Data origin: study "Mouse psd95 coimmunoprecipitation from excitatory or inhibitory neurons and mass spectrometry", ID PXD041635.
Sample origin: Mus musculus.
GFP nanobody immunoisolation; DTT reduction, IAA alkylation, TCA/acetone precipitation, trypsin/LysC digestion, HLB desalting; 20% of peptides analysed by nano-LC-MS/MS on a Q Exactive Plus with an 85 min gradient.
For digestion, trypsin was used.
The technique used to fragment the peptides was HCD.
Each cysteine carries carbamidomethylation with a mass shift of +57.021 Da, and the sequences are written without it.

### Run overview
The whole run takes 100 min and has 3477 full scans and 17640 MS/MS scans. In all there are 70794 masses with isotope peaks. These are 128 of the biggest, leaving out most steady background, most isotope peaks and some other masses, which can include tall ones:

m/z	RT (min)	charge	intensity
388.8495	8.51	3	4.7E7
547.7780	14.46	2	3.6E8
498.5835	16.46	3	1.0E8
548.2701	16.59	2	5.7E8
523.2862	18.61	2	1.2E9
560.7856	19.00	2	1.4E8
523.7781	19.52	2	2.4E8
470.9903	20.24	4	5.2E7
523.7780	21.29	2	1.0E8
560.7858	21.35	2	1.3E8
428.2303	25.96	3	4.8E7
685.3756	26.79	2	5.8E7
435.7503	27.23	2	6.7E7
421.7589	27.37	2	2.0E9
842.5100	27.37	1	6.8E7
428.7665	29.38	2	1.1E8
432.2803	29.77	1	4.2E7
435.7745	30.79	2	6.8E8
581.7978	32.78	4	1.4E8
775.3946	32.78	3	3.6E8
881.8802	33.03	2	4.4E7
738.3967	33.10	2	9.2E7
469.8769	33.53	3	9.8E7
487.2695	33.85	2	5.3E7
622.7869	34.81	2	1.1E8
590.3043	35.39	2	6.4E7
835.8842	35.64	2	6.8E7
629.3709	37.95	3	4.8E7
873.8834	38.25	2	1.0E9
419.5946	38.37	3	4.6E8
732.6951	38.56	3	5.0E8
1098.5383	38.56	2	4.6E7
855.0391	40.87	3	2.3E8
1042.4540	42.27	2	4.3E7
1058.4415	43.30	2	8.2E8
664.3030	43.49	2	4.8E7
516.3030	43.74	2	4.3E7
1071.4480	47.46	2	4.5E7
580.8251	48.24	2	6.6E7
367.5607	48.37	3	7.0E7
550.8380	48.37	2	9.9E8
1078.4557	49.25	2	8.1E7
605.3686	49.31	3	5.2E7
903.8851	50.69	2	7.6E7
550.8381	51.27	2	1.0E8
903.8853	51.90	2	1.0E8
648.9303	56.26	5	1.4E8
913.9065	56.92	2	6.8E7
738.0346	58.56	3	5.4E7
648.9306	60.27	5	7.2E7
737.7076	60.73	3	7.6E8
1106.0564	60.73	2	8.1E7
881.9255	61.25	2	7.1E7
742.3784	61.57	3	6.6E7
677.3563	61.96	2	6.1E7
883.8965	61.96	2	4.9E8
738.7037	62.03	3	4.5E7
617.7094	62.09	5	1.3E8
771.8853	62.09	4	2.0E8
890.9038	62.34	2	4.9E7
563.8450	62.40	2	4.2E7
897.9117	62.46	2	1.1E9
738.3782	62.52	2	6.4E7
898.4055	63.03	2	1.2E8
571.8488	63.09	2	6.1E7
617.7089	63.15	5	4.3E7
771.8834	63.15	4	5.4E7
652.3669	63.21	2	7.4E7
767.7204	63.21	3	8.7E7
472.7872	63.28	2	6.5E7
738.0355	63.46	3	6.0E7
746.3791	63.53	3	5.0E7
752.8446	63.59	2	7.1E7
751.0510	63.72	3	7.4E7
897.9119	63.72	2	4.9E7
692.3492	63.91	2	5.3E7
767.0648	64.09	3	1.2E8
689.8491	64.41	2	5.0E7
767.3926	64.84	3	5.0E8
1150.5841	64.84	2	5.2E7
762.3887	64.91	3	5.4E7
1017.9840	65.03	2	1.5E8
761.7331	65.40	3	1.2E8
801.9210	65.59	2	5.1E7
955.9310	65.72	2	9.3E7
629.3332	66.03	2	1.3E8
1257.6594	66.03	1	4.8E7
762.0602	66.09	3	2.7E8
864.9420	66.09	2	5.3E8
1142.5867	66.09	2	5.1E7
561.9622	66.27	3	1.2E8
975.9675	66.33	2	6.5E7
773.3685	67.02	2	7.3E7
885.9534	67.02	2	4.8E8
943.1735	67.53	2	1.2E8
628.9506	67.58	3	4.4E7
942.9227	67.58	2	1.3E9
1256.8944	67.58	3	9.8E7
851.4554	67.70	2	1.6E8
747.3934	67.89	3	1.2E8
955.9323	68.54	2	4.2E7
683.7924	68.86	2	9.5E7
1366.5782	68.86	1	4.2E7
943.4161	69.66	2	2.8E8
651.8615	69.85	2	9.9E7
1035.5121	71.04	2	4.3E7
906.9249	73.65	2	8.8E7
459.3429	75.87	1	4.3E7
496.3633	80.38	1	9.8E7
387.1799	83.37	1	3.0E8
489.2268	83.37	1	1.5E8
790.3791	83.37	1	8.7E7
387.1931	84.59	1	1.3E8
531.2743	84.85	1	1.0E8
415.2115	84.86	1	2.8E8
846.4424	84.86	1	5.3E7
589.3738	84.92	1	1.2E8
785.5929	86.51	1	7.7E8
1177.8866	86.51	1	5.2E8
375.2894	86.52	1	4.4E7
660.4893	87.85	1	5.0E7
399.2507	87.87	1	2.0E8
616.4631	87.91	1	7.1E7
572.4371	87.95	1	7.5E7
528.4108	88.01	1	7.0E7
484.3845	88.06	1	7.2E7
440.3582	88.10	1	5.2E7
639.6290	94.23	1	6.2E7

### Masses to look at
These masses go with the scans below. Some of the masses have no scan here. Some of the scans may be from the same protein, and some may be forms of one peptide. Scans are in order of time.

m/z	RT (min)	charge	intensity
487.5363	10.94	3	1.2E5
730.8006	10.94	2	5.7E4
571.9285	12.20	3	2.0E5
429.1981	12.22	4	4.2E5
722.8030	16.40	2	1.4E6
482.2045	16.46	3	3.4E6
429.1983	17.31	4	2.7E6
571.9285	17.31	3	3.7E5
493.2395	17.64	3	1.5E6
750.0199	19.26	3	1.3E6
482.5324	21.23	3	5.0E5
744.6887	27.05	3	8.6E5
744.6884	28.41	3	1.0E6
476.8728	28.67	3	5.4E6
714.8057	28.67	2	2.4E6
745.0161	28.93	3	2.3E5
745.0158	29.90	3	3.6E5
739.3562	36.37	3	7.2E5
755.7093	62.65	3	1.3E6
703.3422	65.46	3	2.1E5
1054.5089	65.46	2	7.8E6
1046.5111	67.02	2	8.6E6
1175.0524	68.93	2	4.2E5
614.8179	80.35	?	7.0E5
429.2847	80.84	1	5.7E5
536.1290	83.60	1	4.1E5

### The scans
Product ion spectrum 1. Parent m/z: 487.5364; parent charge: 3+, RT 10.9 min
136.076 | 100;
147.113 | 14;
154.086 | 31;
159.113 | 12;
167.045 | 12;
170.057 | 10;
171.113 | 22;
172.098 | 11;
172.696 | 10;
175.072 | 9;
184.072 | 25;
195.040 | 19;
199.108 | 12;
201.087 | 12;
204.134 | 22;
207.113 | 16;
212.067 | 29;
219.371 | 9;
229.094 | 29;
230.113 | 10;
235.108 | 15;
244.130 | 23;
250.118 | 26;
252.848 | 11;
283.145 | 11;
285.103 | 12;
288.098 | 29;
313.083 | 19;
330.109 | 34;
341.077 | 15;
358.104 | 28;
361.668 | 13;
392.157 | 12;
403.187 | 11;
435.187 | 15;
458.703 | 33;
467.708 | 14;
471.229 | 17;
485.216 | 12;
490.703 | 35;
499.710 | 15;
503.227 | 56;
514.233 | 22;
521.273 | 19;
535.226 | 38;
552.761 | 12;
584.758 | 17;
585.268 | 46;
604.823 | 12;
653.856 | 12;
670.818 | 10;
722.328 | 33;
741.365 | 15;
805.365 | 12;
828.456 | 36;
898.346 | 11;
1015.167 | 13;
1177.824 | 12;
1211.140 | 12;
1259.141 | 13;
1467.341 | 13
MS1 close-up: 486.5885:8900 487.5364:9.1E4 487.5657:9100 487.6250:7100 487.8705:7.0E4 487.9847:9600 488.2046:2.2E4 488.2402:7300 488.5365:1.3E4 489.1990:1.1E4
Peaks accounted for: 147.113 -> y1+ | 204.134 -> y2+ | 514.233 -> y4+ | 585.268 -> y5+ | 722.328 -> y6+ | 361.668 -> y6++ | 435.187 -> y7++ | 499.710 -> y8++ | 535.226 -> y9++ | 229.094 -> b2+ | 392.157 -> b3+ | 521.273 -> y5-CH4SO+ | 805.365 -> y7-CH4SO+ | 403.187 -> y7-CH4SO++ | 467.708 -> y8-CH4SO++ | 490.703 -> y8-H2O++ | 503.227 -> y9-CH4SO++ | 212.067 -> b2-NH3+ | 136.076 -> immonium Y
Ranking: {"NNYAEM[Oxidation]HAYM[Oxidation]GK": "99%"}

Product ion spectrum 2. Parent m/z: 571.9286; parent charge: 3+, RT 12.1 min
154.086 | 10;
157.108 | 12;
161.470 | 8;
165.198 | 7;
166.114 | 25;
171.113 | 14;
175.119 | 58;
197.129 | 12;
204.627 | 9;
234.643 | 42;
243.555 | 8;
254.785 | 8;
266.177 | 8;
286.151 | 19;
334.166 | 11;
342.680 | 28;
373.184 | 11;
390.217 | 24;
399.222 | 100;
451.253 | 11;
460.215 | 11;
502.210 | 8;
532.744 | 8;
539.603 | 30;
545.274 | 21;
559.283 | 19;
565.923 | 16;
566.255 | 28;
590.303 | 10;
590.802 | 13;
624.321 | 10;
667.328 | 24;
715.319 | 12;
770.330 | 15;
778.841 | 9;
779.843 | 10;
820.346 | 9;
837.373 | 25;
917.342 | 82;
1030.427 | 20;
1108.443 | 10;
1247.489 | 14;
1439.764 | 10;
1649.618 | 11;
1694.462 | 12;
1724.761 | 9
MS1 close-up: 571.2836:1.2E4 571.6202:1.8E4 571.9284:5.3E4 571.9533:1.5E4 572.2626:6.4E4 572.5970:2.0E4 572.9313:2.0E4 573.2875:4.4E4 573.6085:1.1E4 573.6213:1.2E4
Peaks accounted for: 175.119 -> y1+ | 166.114 -> y2++ | 234.643 -> y3++ | 342.680 -> y5++ | 399.222 -> y6++ | 286.151 -> b2+ | 373.184 -> b3+ | 460.215 -> b4+ | 559.283 -> b5+ | 917.342 -> b7+ | 1030.427 -> b8+ | 770.330 -> b12++ | 157.108 -> y1-H2O+ | 451.253 -> y3-NH3+ | 667.328 -> y5-NH3+ | 334.166 -> y5-NH3++ | 390.217 -> y6-H2O++ | 565.923 -> precursor-H2O+++ | 566.255 -> precursor-NH3+++
Ranking: {"RESSVY[Phospho]DISEHRR": "95%"}

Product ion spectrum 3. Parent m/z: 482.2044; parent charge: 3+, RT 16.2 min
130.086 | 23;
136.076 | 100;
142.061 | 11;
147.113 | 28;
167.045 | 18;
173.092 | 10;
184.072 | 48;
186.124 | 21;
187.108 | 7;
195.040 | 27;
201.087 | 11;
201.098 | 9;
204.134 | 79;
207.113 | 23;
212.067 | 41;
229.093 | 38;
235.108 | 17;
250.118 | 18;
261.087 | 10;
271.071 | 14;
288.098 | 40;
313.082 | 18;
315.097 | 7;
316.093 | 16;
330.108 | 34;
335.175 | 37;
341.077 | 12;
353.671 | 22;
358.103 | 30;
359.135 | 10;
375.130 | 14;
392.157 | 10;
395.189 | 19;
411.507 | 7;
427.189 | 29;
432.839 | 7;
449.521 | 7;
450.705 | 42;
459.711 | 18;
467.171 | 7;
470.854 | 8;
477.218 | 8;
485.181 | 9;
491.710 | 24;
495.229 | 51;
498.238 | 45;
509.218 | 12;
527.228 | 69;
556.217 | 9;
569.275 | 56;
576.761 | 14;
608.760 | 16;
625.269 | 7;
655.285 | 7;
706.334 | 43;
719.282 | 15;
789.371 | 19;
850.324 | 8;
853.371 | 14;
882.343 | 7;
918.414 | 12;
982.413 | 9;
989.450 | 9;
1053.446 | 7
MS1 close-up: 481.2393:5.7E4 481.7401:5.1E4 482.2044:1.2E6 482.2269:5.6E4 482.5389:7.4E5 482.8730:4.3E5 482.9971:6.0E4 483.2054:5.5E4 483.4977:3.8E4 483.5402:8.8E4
Compared with scan 1, this peptide measures about 16.00 Da lighter. Shared peaks include scan 1's b2+, b3+, y1+ and y2+. Moved by the same mass, divided by the ion's charge: that scan's y4+ to 498.238, y5+ to 569.275, y6+ to 706.334, y6++ to 353.671, y7++ to 427.189.
Peaks accounted for: 147.113 -> y1+ | 204.134 -> y2+ | 335.175 -> y3+ | 498.238 -> y4+ | 569.275 -> y5+ | 706.334 -> y6+ | 353.671 -> y6++ | 853.371 -> y7+ | 427.189 -> y7++ | 982.413 -> y8+ | 491.710 -> y8++ | 1053.446 -> y9+ | 527.228 -> y9++ | 608.760 -> y10++ | 229.093 -> b2+ | 392.157 -> b3+ | 130.086 -> y1-NH3+ | 186.124 -> y2-H2O+ | 187.108 -> y2-NH3+ | 789.371 -> y7-CH4SO+ | 395.189 -> y7-CH4SO++ | 918.414 -> y8-CH4SO+ | 459.711 -> y8-CH4SO++ | 989.450 -> y9-CH4SO+ | 495.229 -> y9-CH4SO++ | 576.761 -> y10-CH4SO++ | 212.067 -> b2-NH3+ | 375.130 -> b3-NH3+ | 201.098 -> a2+ | 173.092 -> internal-AE-CO | 201.087 -> internal-AE | 207.113 -> internal-YA-CO | 235.108 -> internal-YA | 485.181 -> internal-AEM[Oxidation]H | 136.076 -> immonium Y
Ranking: {"NNYAEM[Oxidation]HAYMGK": "99%"}

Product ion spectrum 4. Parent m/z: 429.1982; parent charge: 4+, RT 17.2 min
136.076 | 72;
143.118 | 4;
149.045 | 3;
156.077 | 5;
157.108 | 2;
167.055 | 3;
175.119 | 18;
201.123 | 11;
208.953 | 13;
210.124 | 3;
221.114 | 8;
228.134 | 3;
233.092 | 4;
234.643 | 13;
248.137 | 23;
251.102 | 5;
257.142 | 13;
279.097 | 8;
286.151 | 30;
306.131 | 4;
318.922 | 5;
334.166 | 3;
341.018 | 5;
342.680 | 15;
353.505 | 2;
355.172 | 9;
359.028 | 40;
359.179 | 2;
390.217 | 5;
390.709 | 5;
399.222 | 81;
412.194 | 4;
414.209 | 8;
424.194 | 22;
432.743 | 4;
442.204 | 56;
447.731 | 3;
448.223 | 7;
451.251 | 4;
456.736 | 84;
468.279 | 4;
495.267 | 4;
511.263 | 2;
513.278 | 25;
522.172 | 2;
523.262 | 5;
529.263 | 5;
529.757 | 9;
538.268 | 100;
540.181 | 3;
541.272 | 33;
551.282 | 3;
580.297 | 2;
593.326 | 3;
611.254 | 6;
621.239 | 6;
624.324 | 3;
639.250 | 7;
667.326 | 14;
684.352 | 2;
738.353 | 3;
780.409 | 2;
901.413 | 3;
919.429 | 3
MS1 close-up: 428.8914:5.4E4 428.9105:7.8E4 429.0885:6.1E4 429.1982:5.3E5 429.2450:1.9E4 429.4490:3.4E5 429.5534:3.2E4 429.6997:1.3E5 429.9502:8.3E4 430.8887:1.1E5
The same neutral mass as scan 2, in a different charge state, but 5 min later. A modification may sit on another residue here, which would move the fragments between the two sites. Recurring here: that scan's b2+, y1+, y3++, y5++ and y6++.
Peaks accounted for: 175.119 -> y1+ | 468.279 -> y3+ | 234.643 -> y3++ | 684.352 -> y5+ | 342.680 -> y5++ | 399.222 -> y6++ | 456.736 -> y7++ | 538.268 -> y8++ | 359.179 -> y8+++ | 286.151 -> b2+ | 540.181 -> b4+ | 639.250 -> b5+ | 157.108 -> y1-H2O+ | 451.251 -> y3-NH3+ | 580.297 -> y4-NH3+ | 667.326 -> y5-NH3+ | 334.166 -> y5-NH3++ | 780.409 -> y6-NH3+ | 390.217 -> y6-H2O++ | 390.709 -> y6-NH3++ | 447.731 -> y7-H2O++ | 448.223 -> y7-NH3++ | 529.263 -> y8-H2O++ | 529.757 -> y8-NH3++ | 355.172 -> b3-H3PO4+ | 442.204 -> b4-H3PO4+ | 522.172 -> b4-H2O+ | 541.272 -> b5-H3PO4+ | 621.239 -> b5-H2O+ | 611.254 -> a5+ | 201.123 -> internal-IS | 251.102 -> internal-YD-CO | 279.097 -> internal-YD | 136.076 -> immonium Y
Ranking: {"RES[Phospho]SVYDISEHRR": "95%"}

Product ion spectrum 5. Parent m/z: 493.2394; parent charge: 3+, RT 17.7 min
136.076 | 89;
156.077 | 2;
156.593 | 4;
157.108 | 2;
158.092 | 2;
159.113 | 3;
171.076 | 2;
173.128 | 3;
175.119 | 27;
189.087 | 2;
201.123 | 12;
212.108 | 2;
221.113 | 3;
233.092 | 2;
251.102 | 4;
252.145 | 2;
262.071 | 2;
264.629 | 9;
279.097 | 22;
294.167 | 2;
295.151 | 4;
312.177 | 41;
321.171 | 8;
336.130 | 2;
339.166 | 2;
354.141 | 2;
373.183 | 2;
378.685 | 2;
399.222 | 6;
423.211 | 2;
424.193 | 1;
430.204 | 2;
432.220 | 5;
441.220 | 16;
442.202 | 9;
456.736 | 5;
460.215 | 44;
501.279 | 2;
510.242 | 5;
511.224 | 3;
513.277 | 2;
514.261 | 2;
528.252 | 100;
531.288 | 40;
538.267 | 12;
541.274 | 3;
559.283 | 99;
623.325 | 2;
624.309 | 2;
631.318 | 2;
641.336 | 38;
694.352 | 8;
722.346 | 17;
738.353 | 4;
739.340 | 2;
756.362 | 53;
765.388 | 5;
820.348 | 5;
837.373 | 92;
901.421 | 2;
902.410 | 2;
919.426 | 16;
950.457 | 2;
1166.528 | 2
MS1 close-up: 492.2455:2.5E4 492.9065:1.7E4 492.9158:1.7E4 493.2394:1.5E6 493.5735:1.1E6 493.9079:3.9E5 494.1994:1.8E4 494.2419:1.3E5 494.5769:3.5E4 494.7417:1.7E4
Compared with scan 2, this peptide measures about 236.07 Da lighter. The peaks in common include scan 2's b3+, b4+, b5+ and y1+.
Peaks accounted for: 175.119 -> y1+ | 312.177 -> y2+ | 156.593 -> y2++ | 441.220 -> y3+ | 221.113 -> y3++ | 528.252 -> y4+ | 264.629 -> y4++ | 641.336 -> y5+ | 321.171 -> y5++ | 756.362 -> y6+ | 378.685 -> y6++ | 919.426 -> y7+ | 373.183 -> b3+ | 460.215 -> b4+ | 559.283 -> b5+ | 722.346 -> b6+ | 837.373 -> b7+ | 950.457 -> b8+ | 1166.528 -> b10+ | 157.108 -> y1-H2O+ | 158.092 -> y1-NH3+ | 294.167 -> y2-H2O+ | 295.151 -> y2-NH3+ | 423.211 -> y3-H2O+ | 424.193 -> y3-NH3+ | 212.108 -> y3-H2O++ | 510.242 -> y4-H2O+ | 511.224 -> y4-NH3+ | 623.325 -> y5-H2O+ | 624.309 -> y5-NH3+ | 738.353 -> y6-H2O+ | 739.340 -> y6-NH3+ | 901.421 -> y7-H2O+ | 442.202 -> b4-H2O+ | 541.274 -> b5-H2O+ | 820.348 -> b7-NH3+ | 432.220 -> a4+ | 531.288 -> a5+ | 694.352 -> a6+ | 173.128 -> internal-IS-CO | 201.123 -> internal-IS | 251.102 -> internal-YD-CO | 279.097 -> internal-YD | 336.130 -> internal-SEH-H2O | 354.141 -> internal-SEH | 136.076 -> immonium Y
Ranking: {"RESSVYDISEHR": "99%"}

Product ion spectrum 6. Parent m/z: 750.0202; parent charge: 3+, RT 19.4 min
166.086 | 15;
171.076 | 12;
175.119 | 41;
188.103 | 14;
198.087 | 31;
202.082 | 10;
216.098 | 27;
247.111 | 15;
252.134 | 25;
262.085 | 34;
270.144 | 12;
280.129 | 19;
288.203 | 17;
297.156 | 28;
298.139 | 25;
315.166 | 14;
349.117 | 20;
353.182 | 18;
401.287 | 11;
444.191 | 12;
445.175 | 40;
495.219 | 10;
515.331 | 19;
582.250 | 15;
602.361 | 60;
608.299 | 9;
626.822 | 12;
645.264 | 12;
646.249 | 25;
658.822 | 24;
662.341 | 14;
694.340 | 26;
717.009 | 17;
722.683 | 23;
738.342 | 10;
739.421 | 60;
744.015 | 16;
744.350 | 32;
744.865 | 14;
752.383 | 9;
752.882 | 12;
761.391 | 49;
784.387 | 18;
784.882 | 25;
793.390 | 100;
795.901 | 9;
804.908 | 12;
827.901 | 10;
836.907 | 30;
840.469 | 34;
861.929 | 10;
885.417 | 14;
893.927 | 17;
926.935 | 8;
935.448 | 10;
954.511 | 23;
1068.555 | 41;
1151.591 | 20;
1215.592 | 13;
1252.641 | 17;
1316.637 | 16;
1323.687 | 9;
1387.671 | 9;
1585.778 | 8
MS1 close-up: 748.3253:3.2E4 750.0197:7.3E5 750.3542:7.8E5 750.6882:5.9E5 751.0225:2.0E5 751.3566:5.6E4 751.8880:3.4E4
Peaks accounted for: 175.119 -> y1+ | 288.203 -> y2+ | 401.287 -> y3+ | 515.331 -> y4+ | 602.361 -> y5+ | 739.421 -> y6+ | 840.469 -> y7+ | 954.511 -> y8+ | 1068.555 -> y9+ | 1215.592 -> y10+ | 608.299 -> y10++ | 1316.637 -> y11+ | 658.822 -> y11++ | 1387.671 -> y12+ | 694.340 -> y12++ | 744.865 -> y13++ | 1585.778 -> y14+ | 793.390 -> y14++ | 836.907 -> y15++ | 893.927 -> y16++ | 216.098 -> b2+ | 315.166 -> b3+ | 1151.591 -> y10-CH4SO+ | 1252.641 -> y11-CH4SO+ | 626.822 -> y11-CH4SO++ | 662.341 -> y12-CH4SO++ | 761.391 -> y14-CH4SO++ | 784.387 -> y14-H2O++ | 784.882 -> y14-NH3++ | 804.908 -> y15-CH4SO++ | 827.901 -> y15-H2O++ | 861.929 -> y16-CH4SO++ | 885.417 -> y16-NH3++ | 198.087 -> b2-H2O+ | 297.156 -> b3-H2O+ | 298.139 -> b3-NH3+ | 444.191 -> b4-H2O+ | 445.175 -> b4-NH3+ | 645.264 -> b6-H2O+ | 646.249 -> b6-NH3+ | 188.103 -> a2+ | 744.015 -> precursor-H2O+++ | 744.350 -> precursor-NH3+++ | 202.082 -> internal-NS | 247.111 -> internal-VM[Oxidation] | 252.134 -> internal-PTA-H2O | 262.085 -> internal-M[Oxidation]N | 270.144 -> internal-PTA | 349.117 -> internal-M[Oxidation]NS
Ranking: {"QSVM[Oxidation]NSPTATM[Oxidation]NNTHSNILR": "99%"}

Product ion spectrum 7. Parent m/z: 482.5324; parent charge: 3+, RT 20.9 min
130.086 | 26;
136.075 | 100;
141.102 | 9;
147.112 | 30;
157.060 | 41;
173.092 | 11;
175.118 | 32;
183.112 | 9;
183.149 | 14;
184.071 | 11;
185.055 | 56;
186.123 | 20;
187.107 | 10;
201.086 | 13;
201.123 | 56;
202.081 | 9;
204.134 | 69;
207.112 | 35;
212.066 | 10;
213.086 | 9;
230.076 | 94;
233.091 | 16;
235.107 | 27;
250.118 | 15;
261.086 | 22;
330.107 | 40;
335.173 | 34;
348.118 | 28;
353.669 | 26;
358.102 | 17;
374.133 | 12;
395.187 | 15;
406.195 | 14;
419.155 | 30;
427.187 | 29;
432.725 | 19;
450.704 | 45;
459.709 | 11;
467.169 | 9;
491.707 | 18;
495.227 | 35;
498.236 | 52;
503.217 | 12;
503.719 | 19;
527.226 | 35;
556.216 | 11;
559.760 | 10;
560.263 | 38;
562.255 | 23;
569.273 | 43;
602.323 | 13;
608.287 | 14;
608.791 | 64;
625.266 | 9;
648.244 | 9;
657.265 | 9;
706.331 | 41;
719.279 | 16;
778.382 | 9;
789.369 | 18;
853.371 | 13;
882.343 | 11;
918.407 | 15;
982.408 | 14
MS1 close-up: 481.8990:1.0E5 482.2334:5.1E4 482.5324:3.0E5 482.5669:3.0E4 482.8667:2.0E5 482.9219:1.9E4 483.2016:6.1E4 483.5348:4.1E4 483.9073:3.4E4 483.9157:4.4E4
Relative to scan 3, this peptide measures about 0.98 Da heavier. Recurring here: that scan's y5+, y6+, y6++, y7+, y7++, y8+, y8++ and y9++. Moved by the same mass: that scan's b2+ to 230.076.
Peaks accounted for: 147.112 -> y1+ | 204.134 -> y2+ | 335.173 -> y3+ | 498.236 -> y4+ | 569.273 -> y5+ | 706.331 -> y6+ | 353.669 -> y6++ | 853.371 -> y7+ | 427.187 -> y7++ | 982.408 -> y8+ | 491.707 -> y8++ | 527.226 -> y9++ | 230.076 -> b2+ | 130.086 -> y1-NH3+ | 186.123 -> y2-H2O+ | 187.107 -> y2-NH3+ | 789.369 -> y7-CH4SO+ | 395.187 -> y7-CH4SO++ | 918.407 -> y8-CH4SO+ | 459.709 -> y8-CH4SO++ | 495.227 -> y9-CH4SO++ | 657.265 -> y11-H2O++ | 212.066 -> b2-H2O+ | 202.081 -> a2+ | 173.092 -> internal-AE-CO | 201.086 -> internal-AE | 207.112 -> internal-YA-CO | 235.107 -> internal-YA | 136.075 -> immonium Y
Ranking: {"NN[Deamidated]YAEM[Oxidation]HAYMGK": "60%", "N[Deamidated]NYAEM[Oxidation]HAYMGK": "35%"}

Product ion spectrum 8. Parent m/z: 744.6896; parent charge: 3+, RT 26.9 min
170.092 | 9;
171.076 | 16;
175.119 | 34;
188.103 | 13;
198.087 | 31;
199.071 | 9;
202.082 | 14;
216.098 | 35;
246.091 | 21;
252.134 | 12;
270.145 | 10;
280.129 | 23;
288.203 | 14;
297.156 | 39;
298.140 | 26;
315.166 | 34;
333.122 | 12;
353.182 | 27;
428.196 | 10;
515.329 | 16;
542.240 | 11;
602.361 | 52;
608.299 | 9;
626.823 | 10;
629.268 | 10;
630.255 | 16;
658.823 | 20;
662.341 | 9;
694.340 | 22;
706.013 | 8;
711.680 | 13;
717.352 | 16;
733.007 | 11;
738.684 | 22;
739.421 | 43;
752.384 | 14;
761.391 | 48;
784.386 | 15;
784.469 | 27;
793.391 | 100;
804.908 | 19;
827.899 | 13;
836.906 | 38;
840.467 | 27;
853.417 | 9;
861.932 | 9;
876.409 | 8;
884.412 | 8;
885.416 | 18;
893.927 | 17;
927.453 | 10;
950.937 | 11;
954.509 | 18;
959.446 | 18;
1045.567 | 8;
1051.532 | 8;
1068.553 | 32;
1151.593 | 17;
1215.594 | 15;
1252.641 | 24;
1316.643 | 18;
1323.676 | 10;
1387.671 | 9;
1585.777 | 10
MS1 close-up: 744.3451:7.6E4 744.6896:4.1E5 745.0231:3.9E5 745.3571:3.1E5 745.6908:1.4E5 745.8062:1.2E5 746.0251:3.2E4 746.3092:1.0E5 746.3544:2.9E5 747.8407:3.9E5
Relative to scan 6, this peptide measures about 15.99 Da lighter. Recurring here: scan 6's y11+, y11++, y12+, y12++, y14+, y14++, y15++ and y16++.
Peaks accounted for: 175.119 -> y1+ | 288.203 -> y2+ | 515.329 -> y4+ | 602.361 -> y5+ | 739.421 -> y6+ | 840.467 -> y7+ | 954.509 -> y8+ | 1068.553 -> y9+ | 1215.594 -> y10+ | 608.299 -> y10++ | 1316.643 -> y11+ | 658.823 -> y11++ | 1387.671 -> y12+ | 694.340 -> y12++ | 1585.777 -> y14+ | 793.391 -> y14++ | 836.906 -> y15++ | 893.927 -> y16++ | 959.446 -> y17++ | 216.098 -> b2+ | 315.166 -> b3+ | 1051.532 -> y9-NH3+ | 1151.593 -> y10-CH4SO+ | 1252.641 -> y11-CH4SO+ | 626.823 -> y11-CH4SO++ | 1323.676 -> y12-CH4SO+ | 662.341 -> y12-CH4SO++ | 761.391 -> y14-CH4SO++ | 784.386 -> y14-H2O++ | 804.908 -> y15-CH4SO++ | 827.899 -> y15-H2O++ | 861.932 -> y16-CH4SO++ | 885.416 -> y16-NH3++ | 927.453 -> y17-CH4SO++ | 950.937 -> y17-NH3++ | 198.087 -> b2-H2O+ | 199.071 -> b2-NH3+ | 297.156 -> b3-H2O+ | 298.140 -> b3-NH3+ | 428.196 -> b4-H2O+ | 542.240 -> b5-H2O+ | 629.268 -> b6-H2O+ | 630.255 -> b6-NH3+ | 188.103 -> a2+ | 738.684 -> precursor-H2O+++ | 202.082 -> internal-NS | 246.091 -> internal-MN | 252.134 -> internal-PTA-H2O | 270.145 -> internal-PTA | 333.122 -> internal-MNS
Ranking: {"QSVMNSPTATM[Oxidation]NNTHSNILR": "99%"}

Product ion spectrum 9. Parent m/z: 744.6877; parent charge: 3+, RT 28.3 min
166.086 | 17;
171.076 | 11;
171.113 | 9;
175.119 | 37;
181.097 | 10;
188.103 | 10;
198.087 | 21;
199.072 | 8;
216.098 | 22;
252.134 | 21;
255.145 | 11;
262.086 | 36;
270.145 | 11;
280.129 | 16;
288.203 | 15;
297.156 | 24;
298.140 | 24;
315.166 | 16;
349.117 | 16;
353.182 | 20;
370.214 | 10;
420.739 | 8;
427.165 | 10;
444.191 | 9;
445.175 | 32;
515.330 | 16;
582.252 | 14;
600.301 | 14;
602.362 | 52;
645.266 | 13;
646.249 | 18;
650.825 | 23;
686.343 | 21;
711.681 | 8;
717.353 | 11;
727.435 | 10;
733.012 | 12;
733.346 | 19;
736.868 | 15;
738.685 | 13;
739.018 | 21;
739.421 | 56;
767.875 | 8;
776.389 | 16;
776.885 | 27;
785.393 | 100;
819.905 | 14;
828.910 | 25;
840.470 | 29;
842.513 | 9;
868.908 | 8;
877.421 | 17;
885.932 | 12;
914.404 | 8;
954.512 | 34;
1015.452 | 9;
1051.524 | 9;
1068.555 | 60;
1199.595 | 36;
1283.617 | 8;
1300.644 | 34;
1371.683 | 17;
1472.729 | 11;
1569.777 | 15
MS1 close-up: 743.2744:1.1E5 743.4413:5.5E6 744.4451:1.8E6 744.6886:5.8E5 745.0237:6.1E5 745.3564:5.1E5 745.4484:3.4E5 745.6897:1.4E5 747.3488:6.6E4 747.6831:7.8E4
Same precursor as scan 8. A modification may sit on another residue here, which would move the fragments between the two sites. The peaks in common include that scan's y1+, y2+, y4+, y5+, y6+, y7+, y8+ and y9+.
Peaks accounted for: 175.119 -> y1+ | 288.203 -> y2+ | 515.330 -> y4+ | 602.362 -> y5+ | 739.421 -> y6+ | 370.214 -> y6++ | 840.470 -> y7+ | 420.739 -> y7++ | 954.512 -> y8+ | 1068.555 -> y9+ | 1199.595 -> y10+ | 600.301 -> y10++ | 1300.644 -> y11+ | 650.825 -> y11++ | 1371.683 -> y12+ | 686.343 -> y12++ | 1472.729 -> y13+ | 736.868 -> y13++ | 1569.777 -> y14+ | 785.393 -> y14++ | 828.910 -> y15++ | 885.932 -> y16++ | 216.098 -> b2+ | 315.166 -> b3+ | 1051.524 -> y9-NH3+ | 1283.617 -> y11-NH3+ | 776.389 -> y14-H2O++ | 776.885 -> y14-NH3++ | 819.905 -> y15-H2O++ | 877.421 -> y16-NH3++ | 198.087 -> b2-H2O+ | 199.072 -> b2-NH3+ | 297.156 -> b3-H2O+ | 298.140 -> b3-NH3+ | 444.191 -> b4-H2O+ | 445.175 -> b4-NH3+ | 645.266 -> b6-H2O+ | 646.249 -> b6-NH3+ | 914.404 -> b9-H2O+ | 1015.452 -> b10-H2O+ | 188.103 -> a2+ | 738.685 -> precursor-H2O+++ | 739.018 -> precursor-NH3+++ | 252.134 -> internal-PTA-H2O | 262.086 -> internal-M[Oxidation]N | 270.145 -> internal-PTA | 349.117 -> internal-M[Oxidation]NS
Ranking: {"QSVM[Oxidation]NSPTATMNNTHSNILR": "99%"}

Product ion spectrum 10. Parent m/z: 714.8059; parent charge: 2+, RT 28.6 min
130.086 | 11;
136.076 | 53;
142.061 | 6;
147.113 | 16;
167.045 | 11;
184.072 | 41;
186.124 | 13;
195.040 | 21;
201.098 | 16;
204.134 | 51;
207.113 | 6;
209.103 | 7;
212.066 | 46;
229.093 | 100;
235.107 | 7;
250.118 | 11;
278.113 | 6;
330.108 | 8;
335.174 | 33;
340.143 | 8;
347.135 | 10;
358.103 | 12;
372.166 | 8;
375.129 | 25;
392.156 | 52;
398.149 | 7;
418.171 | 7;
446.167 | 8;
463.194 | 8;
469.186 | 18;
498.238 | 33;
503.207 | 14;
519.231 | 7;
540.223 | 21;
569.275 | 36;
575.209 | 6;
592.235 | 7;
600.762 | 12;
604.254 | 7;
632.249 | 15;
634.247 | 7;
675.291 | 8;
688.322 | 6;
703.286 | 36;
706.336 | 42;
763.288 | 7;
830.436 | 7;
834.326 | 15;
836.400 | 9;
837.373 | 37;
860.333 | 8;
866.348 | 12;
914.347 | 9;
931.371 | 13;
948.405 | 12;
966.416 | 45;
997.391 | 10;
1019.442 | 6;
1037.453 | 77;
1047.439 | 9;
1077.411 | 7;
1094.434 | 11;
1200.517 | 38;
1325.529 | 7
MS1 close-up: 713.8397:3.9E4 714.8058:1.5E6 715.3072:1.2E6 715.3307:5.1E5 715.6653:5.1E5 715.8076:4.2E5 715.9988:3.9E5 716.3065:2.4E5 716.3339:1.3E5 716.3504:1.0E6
Against scan 3, this peptide measures about 15.99 Da lighter. Recurring here: that scan's b2+, b3+, y1+, y2+, y3+, y4+, y5+ and y6+. Shifted by that mass, divided by the ion's charge: scan 3's y7+ to 837.373, y8+ to 966.416, y9+ to 1037.453, y9++ to 519.231, y10++ to 600.762.
Peaks accounted for: 147.113 -> y1+ | 204.134 -> y2+ | 335.174 -> y3+ | 498.238 -> y4+ | 569.275 -> y5+ | 706.336 -> y6+ | 837.373 -> y7+ | 966.416 -> y8+ | 1037.453 -> y9+ | 519.231 -> y9++ | 1200.517 -> y10+ | 600.762 -> y10++ | 229.093 -> b2+ | 392.156 -> b3+ | 463.194 -> b4+ | 592.235 -> b5+ | 860.333 -> b7+ | 931.371 -> b8+ | 1094.434 -> b9+ | 130.086 -> y1-NH3+ | 186.124 -> y2-H2O+ | 948.405 -> y8-H2O+ | 1019.442 -> y9-H2O+ | 212.066 -> b2-NH3+ | 375.129 -> b3-NH3+ | 446.167 -> b4-NH3+ | 575.209 -> b5-NH3+ | 914.347 -> b8-NH3+ | 1077.411 -> b9-NH3+ | 201.098 -> a2+ | 207.113 -> internal-YA-CO | 209.103 -> internal-HA | 235.107 -> internal-YA | 250.118 -> internal-NY-CO | 278.113 -> internal-NY | 340.143 -> internal-MHA | 372.166 -> internal-HAY | 398.149 -> internal-EMH | 469.186 -> internal-AEMH | 503.207 -> internal-MHAY | 136.076 -> immonium Y
Ranking: {"NNYAEMHAYMGK": "99%"}

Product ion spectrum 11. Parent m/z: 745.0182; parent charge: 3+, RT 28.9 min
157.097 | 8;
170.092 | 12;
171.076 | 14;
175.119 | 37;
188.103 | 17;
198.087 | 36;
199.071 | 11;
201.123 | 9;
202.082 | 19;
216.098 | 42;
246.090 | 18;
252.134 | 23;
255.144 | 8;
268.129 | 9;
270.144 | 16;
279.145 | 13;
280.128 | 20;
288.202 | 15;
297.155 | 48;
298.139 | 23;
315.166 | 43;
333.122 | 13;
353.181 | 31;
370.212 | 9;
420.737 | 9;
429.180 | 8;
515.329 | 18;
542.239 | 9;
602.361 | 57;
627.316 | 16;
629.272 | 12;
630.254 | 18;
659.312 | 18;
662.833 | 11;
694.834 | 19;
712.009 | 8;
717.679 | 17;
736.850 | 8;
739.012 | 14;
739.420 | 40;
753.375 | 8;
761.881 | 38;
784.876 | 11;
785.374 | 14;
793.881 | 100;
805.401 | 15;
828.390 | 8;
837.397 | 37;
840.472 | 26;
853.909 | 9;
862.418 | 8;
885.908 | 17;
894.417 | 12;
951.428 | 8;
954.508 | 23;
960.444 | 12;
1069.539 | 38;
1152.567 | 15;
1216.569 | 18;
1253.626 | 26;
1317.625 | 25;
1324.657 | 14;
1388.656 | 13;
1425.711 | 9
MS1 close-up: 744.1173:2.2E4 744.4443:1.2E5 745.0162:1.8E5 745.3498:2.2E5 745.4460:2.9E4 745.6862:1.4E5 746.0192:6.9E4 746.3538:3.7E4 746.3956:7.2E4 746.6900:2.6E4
Relative to scan 8, this peptide measures about 0.99 Da heavier. The peaks in common include that scan's b3+, y1+, y2+, y4+, y5+, y6+, y7+ and y8+. Shifted by that mass, divided by the ion's charge: scan 8's y9+ to 1069.539, y10+ to 1216.569, y11+ to 1317.625, y11++ to 659.312, y12+ to 1388.656.
Peaks accounted for: 175.119 -> y1+ | 288.202 -> y2+ | 515.329 -> y4+ | 602.361 -> y5+ | 739.420 -> y6+ | 370.212 -> y6++ | 840.472 -> y7+ | 420.737 -> y7++ | 954.508 -> y8+ | 1069.539 -> y9+ | 1216.569 -> y10+ | 1317.625 -> y11+ | 659.312 -> y11++ | 1388.656 -> y12+ | 694.834 -> y12++ | 793.881 -> y14++ | 837.397 -> y15++ | 894.417 -> y16++ | 216.098 -> b2+ | 315.166 -> b3+ | 1152.567 -> y10-CH4SO+ | 1253.626 -> y11-CH4SO+ | 627.316 -> y11-CH4SO++ | 1324.657 -> y12-CH4SO+ | 662.833 -> y12-CH4SO++ | 1425.711 -> y13-CH4SO+ | 736.850 -> y13-NH3++ | 761.881 -> y14-CH4SO++ | 784.876 -> y14-H2O++ | 785.374 -> y14-NH3++ | 805.401 -> y15-CH4SO++ | 828.390 -> y15-H2O++ | 862.418 -> y16-CH4SO++ | 885.908 -> y16-NH3++ | 951.428 -> y17-NH3++ | 198.087 -> b2-H2O+ | 199.071 -> b2-NH3+ | 297.155 -> b3-H2O+ | 298.139 -> b3-NH3+ | 429.180 -> b4-NH3+ | 542.239 -> b5-H2O+ | 629.272 -> b6-H2O+ | 630.254 -> b6-NH3+ | 188.103 -> a2+ | 739.012 -> precursor-H2O+++ | 202.082 -> internal-NS | 246.090 -> internal-MN | 252.134 -> internal-PTA-H2O | 270.144 -> internal-PTA | 333.122 -> internal-MNS
Ranking: {"QSVMNSPTATM[Oxidation]N[Deamidated]NTHSNILR": "95%", "QSVMNSPTATM[Oxidation]NN[Deamidated]THSNILR": "5%"}

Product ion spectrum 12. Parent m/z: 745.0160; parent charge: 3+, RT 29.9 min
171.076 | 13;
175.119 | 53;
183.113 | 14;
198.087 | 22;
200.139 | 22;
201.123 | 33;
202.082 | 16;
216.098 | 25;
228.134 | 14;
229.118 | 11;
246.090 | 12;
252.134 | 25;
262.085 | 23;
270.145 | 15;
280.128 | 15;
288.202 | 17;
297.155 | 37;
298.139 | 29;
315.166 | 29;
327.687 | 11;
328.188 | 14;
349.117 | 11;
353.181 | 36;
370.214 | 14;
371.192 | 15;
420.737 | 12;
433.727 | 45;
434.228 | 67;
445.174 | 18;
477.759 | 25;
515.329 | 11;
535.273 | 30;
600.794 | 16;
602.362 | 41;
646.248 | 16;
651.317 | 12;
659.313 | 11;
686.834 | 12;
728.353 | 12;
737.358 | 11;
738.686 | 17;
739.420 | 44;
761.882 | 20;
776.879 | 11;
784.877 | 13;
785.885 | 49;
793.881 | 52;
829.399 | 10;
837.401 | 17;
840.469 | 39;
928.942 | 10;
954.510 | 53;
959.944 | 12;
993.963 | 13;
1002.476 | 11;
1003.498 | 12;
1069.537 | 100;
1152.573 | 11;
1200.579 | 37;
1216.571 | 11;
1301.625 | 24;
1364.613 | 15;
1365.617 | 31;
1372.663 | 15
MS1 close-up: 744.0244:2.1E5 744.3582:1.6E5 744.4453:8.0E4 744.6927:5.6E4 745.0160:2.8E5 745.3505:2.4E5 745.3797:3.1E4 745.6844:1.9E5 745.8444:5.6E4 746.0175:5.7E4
Same precursor as scan 11. A modification may sit on another residue here, which would move the fragments between the two sites. Recurring here: scan 11's y4+, y5+, y6+, y6++, y7+, y7++, y8+ and y9+.
Peaks accounted for: 175.119 -> y1+ | 288.202 -> y2+ | 515.329 -> y4+ | 602.362 -> y5+ | 739.420 -> y6+ | 370.214 -> y6++ | 840.469 -> y7+ | 420.737 -> y7++ | 954.510 -> y8+ | 477.759 -> y8++ | 1069.537 -> y9+ | 535.273 -> y9++ | 1200.579 -> y10+ | 600.794 -> y10++ | 1301.625 -> y11+ | 651.317 -> y11++ | 1372.663 -> y12+ | 686.834 -> y12++ | 737.358 -> y13++ | 785.885 -> y14++ | 829.399 -> y15++ | 959.944 -> y17++ | 216.098 -> b2+ | 315.166 -> b3+ | 728.353 -> y13-H2O++ | 776.879 -> y14-H2O++ | 198.087 -> b2-H2O+ | 297.155 -> b3-H2O+ | 298.139 -> b3-NH3+ | 445.174 -> b4-NH3+ | 646.248 -> b6-NH3+ | 200.139 -> internal-NI-CO | 202.082 -> internal-NS | 228.134 -> internal-NI | 252.134 -> internal-PTA-H2O | 262.085 -> internal-M[Oxidation]N | 270.145 -> internal-PTA | 349.117 -> internal-M[Oxidation]NS | 371.192 -> internal-PTAT
Ranking: {"QSVM[Oxidation]NSPTATMN[Deamidated]NTHSNILR": "98%"}

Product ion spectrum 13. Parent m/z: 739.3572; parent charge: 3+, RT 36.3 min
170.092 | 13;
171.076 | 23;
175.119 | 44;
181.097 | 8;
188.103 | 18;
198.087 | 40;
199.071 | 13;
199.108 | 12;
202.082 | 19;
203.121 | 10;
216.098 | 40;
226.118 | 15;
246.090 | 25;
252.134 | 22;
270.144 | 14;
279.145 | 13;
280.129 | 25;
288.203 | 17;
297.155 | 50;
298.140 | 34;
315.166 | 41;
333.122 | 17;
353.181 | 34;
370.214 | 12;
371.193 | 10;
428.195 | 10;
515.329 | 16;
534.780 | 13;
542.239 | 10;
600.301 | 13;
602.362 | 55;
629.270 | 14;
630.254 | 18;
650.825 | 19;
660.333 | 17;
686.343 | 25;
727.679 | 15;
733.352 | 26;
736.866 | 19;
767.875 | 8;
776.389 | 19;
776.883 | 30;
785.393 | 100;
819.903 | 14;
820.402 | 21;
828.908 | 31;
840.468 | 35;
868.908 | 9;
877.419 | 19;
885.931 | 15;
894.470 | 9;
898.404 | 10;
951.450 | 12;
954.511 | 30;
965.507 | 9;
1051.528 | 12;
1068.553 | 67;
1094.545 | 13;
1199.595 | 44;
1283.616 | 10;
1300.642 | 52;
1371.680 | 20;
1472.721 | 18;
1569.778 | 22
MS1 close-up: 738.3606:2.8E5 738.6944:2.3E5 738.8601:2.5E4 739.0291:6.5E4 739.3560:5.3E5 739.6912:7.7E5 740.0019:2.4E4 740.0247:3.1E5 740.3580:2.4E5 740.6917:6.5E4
Relative to scan 9, the neutral mass is about 15.99 Da lighter. The peaks in common include scan 9's y12+, y12++, y13+, y13++, y14+, y14++, y15++ and y16++.
Peaks accounted for: 175.119 -> y1+ | 288.203 -> y2+ | 515.329 -> y4+ | 602.362 -> y5+ | 370.214 -> y6++ | 840.468 -> y7+ | 954.511 -> y8+ | 1068.553 -> y9+ | 534.780 -> y9++ | 1199.595 -> y10+ | 600.301 -> y10++ | 1300.642 -> y11+ | 650.825 -> y11++ | 1371.680 -> y12+ | 686.343 -> y12++ | 1472.721 -> y13+ | 736.866 -> y13++ | 1569.778 -> y14+ | 785.393 -> y14++ | 828.908 -> y15++ | 885.931 -> y16++ | 951.450 -> y17++ | 216.098 -> b2+ | 315.166 -> b3+ | 1051.528 -> y9-NH3+ | 1283.616 -> y11-NH3+ | 776.389 -> y14-H2O++ | 776.883 -> y14-NH3++ | 819.903 -> y15-H2O++ | 820.402 -> y15-NH3++ | 877.419 -> y16-NH3++ | 198.087 -> b2-H2O+ | 199.071 -> b2-NH3+ | 297.155 -> b3-H2O+ | 298.140 -> b3-NH3+ | 428.195 -> b4-H2O+ | 542.239 -> b5-H2O+ | 629.270 -> b6-H2O+ | 630.254 -> b6-NH3+ | 898.404 -> b9-H2O+ | 188.103 -> a2+ | 733.352 -> precursor-H2O+++ | 181.097 -> internal-PT-H2O | 199.108 -> internal-PT | 202.082 -> internal-NS | 246.090 -> internal-MN | 252.134 -> internal-PTA-H2O | 270.144 -> internal-PTA | 333.122 -> internal-MNS | 371.193 -> internal-PTAT
Ranking: {"QSVMNSPTATMNNTHSNILR": "99%"}

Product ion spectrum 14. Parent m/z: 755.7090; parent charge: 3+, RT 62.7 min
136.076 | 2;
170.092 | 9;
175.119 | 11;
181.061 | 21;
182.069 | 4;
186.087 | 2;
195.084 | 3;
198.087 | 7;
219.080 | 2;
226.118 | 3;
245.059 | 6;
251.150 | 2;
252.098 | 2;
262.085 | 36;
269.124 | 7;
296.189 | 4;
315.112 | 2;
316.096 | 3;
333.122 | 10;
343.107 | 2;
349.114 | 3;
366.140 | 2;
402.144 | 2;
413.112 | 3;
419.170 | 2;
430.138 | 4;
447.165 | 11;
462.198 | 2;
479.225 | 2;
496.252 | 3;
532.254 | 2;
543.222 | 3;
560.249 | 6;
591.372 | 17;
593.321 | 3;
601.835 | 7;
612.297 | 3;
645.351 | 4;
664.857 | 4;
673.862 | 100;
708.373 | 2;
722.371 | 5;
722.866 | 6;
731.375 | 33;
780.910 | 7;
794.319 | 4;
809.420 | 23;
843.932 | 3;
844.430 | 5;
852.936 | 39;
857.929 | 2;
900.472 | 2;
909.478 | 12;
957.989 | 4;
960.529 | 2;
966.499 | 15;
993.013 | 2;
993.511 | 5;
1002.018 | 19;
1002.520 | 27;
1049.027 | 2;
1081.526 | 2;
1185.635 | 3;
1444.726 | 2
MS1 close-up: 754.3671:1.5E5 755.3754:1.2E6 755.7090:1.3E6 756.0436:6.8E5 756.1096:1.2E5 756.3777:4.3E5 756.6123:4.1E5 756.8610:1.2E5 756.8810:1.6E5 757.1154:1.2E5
Peaks accounted for: 175.119 -> y1+ | 591.372 -> y4+ | 296.189 -> y4++ | 601.835 -> y10++ | 645.351 -> y11++ | 673.862 -> y12++ | 731.375 -> y13++ | 780.910 -> y14++ | 809.420 -> y15++ | 852.936 -> y16++ | 909.478 -> y17++ | 966.499 -> y18++ | 1002.018 -> y19++ | 262.085 -> b2+ | 333.122 -> b3+ | 447.165 -> b4+ | 560.249 -> b5+ | 960.529 -> y8-NH3+ | 1185.635 -> y10-NH3+ | 593.321 -> y10-NH3++ | 664.857 -> y12-H2O++ | 1444.726 -> y13-NH3+ | 722.371 -> y13-H2O++ | 722.866 -> y13-NH3++ | 843.932 -> y16-H2O++ | 844.430 -> y16-NH3++ | 900.472 -> y17-H2O++ | 957.989 -> y18-NH3++ | 993.013 -> y19-H2O++ | 993.511 -> y19-NH3++ | 198.087 -> b2-CH4SO+ | 245.059 -> b2-NH3+ | 269.124 -> b3-CH4SO+ | 315.112 -> b3-H2O+ | 316.096 -> b3-NH3+ | 430.138 -> b4-NH3+ | 496.252 -> b5-CH4SO+ | 543.222 -> b5-NH3+ | 419.170 -> a4+ | 532.254 -> a5+ | 186.087 -> internal-AN | 219.080 -> internal-M[Oxidation]A | 226.118 -> internal-PQ | 612.297 -> internal-PQSALD | 1002.520 -> y19++ iso1
Ranking: {"NM[Oxidation]ANLSGVN[Deamidated]GSPQSALDFIRR via the M+1 peak": "90%"}

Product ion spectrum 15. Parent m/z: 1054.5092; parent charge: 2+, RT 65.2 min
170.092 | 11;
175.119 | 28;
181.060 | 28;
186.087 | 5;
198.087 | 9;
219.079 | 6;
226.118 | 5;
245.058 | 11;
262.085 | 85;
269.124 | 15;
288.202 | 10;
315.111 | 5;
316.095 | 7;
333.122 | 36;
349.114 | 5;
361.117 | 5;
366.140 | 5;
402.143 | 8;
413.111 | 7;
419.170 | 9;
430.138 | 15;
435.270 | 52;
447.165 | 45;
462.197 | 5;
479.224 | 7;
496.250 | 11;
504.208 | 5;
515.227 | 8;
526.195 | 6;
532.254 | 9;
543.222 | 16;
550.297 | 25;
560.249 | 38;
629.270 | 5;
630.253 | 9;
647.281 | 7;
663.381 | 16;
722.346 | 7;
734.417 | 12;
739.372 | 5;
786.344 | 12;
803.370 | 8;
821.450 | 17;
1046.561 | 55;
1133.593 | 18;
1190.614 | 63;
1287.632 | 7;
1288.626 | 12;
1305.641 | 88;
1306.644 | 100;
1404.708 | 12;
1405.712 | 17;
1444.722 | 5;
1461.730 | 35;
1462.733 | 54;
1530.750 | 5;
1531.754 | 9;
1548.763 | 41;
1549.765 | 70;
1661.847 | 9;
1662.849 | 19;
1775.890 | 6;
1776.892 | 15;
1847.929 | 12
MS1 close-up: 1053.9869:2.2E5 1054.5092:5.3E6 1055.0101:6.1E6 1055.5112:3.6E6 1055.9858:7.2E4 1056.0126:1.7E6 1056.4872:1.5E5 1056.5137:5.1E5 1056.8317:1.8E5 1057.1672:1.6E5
Peaks accounted for: 175.119 -> y1+ | 288.202 -> y2+ | 435.270 -> y3+ | 550.297 -> y4+ | 663.381 -> y5+ | 734.417 -> y6+ | 821.450 -> y7+ | 1046.561 -> y9+ | 1133.593 -> y10+ | 1190.614 -> y11+ | 1305.641 -> y12+ | 1404.708 -> y13+ | 1461.730 -> y14+ | 1548.763 -> y15+ | 1661.847 -> y16+ | 1775.890 -> y17+ | 262.085 -> b2+ | 333.122 -> b3+ | 447.165 -> b4+ | 560.249 -> b5+ | 647.281 -> b6+ | 803.370 -> b8+ | 1287.632 -> y12-H2O+ | 1288.626 -> y12-NH3+ | 1530.750 -> y15-H2O+ | 198.087 -> b2-CH4SO+ | 245.058 -> b2-NH3+ | 269.124 -> b3-CH4SO+ | 315.111 -> b3-H2O+ | 316.095 -> b3-NH3+ | 430.138 -> b4-NH3+ | 496.250 -> b5-CH4SO+ | 543.222 -> b5-NH3+ | 629.270 -> b6-H2O+ | 630.253 -> b6-NH3+ | 739.372 -> b8-CH4SO+ | 786.344 -> b8-NH3+ | 419.170 -> a4+ | 532.254 -> a5+ | 186.087 -> internal-AN | 219.079 -> internal-M[Oxidation]A | 226.118 -> internal-PQ | 1306.644 -> y12+ iso1 | 1405.712 -> y13+ iso1 | 1462.733 -> y14+ iso1 | 1531.754 -> y15-H2O+ iso1 | 1549.765 -> y15+ iso1
Ranking: {"NM[Oxidation]ANLSGVN[Deamidated]GSPQSALDFIR": "99%"}

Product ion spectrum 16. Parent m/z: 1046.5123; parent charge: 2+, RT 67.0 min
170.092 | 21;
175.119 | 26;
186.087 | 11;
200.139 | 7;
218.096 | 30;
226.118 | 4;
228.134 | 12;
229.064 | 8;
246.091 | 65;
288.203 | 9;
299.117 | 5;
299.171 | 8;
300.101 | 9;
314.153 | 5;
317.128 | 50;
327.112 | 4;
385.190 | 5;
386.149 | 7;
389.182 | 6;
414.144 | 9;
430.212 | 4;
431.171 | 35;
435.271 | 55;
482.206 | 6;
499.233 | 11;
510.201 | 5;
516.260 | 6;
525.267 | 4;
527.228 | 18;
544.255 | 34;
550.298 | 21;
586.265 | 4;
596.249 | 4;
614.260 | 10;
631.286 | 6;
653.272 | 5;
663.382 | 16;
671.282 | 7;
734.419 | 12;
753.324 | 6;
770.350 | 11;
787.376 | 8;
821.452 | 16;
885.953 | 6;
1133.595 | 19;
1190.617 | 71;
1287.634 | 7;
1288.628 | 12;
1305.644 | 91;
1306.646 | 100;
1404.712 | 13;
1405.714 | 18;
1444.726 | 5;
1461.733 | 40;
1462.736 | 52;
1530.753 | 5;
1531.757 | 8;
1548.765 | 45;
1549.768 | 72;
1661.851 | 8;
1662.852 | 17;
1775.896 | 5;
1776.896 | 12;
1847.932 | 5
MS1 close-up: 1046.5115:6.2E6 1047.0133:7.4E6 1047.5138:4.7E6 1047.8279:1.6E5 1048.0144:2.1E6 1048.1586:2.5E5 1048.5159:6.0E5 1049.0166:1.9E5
Compared with scan 15, the neutral mass is about 15.99 Da lighter. Shared peaks include scan 15's y10+, y11+, y12+, y13+, y14+, y15+, y16+ and y17+. Moved by the same mass: that scan's b2+ to 246.091, b3+ to 317.128, b4+ to 431.171, b5+ to 544.255, b6+ to 631.286.
Peaks accounted for: 175.119 -> y1+ | 288.203 -> y2+ | 435.271 -> y3+ | 550.298 -> y4+ | 663.382 -> y5+ | 734.419 -> y6+ | 821.452 -> y7+ | 1133.595 -> y10+ | 1190.617 -> y11+ | 1305.644 -> y12+ | 1404.712 -> y13+ | 1461.733 -> y14+ | 1548.765 -> y15+ | 1661.851 -> y16+ | 1775.896 -> y17+ | 246.091 -> b2+ | 317.128 -> b3+ | 431.171 -> b4+ | 544.255 -> b5+ | 631.286 -> b6+ | 787.376 -> b8+ | 1287.634 -> y12-H2O+ | 1288.628 -> y12-NH3+ | 1530.753 -> y15-H2O+ | 229.064 -> b2-NH3+ | 299.117 -> b3-H2O+ | 300.101 -> b3-NH3+ | 414.144 -> b4-NH3+ | 527.228 -> b5-NH3+ | 614.260 -> b6-NH3+ | 671.282 -> b7-NH3+ | 770.350 -> b8-NH3+ | 218.096 -> a2+ | 516.260 -> a5+ | 186.087 -> internal-AN | 200.139 -> internal-NL-CO | 226.118 -> internal-PQ | 228.134 -> internal-NL | 299.171 -> internal-ANL | 430.212 -> internal-MANL | 1306.646 -> y12+ iso1 | 1405.714 -> y13+ iso1 | 1462.736 -> y14+ iso1 | 1531.757 -> y15-H2O+ iso1 | 1549.768 -> y15+ iso1
Ranking: {"NMANLSGVN[Deamidated]GSPQSALDFIR": "99%"}

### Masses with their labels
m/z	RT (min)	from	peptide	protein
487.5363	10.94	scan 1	NNYAEM[Oxidation]HAYM[Oxidation]GK	Grin2b
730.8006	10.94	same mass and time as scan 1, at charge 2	NNYAEM[Oxidation]HAYM[Oxidation]GK	Grin2b
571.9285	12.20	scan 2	RESSVY[Phospho]DISEHRR	Grin2b
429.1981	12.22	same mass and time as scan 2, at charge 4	RESSVY[Phospho]DISEHRR	Grin2b
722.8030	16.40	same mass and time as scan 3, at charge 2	NNYAEM[Oxidation]HAYMGK	Grin2b
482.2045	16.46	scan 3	NNYAEM[Oxidation]HAYMGK	Grin2b
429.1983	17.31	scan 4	RES[Phospho]SVYDISEHRR	Grin2b
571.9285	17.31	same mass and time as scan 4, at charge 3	RES[Phospho]SVYDISEHRR	Grin2b
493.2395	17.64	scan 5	RESSVYDISEHR	Grin2b
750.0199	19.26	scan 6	QSVM[Oxidation]NSPTATM[Oxidation]NNTHSNILR	Grin2b
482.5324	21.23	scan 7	NN[Deamidated]YAEM[Oxidation]HAYMGK (site uncertain)	Grin2b
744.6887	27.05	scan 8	QSVMNSPTATM[Oxidation]NNTHSNILR	Grin2b
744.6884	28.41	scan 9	QSVM[Oxidation]NSPTATMNNTHSNILR	Grin2b
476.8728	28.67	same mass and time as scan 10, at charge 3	NNYAEMHAYMGK	Grin2b
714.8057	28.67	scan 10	NNYAEMHAYMGK	Grin2b
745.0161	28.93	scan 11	QSVMNSPTATM[Oxidation]N[Deamidated]NTHSNILR (site uncertain)	Grin2b
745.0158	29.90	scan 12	QSVM[Oxidation]NSPTATMN[Deamidated]NTHSNILR	Grin2b
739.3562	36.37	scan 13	QSVMNSPTATMNNTHSNILR	Grin2b
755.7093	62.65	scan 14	NM[Oxidation]ANLSGVN[Deamidated]GSPQSALDFIRR via the M+1 peak	Grin2b
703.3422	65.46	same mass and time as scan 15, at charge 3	NM[Oxidation]ANLSGVN[Deamidated]GSPQSALDFIR	Grin2b
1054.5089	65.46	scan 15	NM[Oxidation]ANLSGVN[Deamidated]GSPQSALDFIR	Grin2b
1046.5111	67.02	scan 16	NMANLSGVN[Deamidated]GSPQSALDFIR	Grin2b
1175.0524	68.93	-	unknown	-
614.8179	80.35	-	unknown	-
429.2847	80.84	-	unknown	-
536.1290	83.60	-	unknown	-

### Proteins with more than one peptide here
- Scans 1, 2, 3, 4, 5, 6, 7, 8, 9, 10, 11, 12, 13, 14, 15 and 16: 6 peptides of Glutamate receptor ionotropic, NMDA 2B (Grin2b, Q01097). These scans cover residues 697-708, 881-900 and 907-939 of its 1482 residues.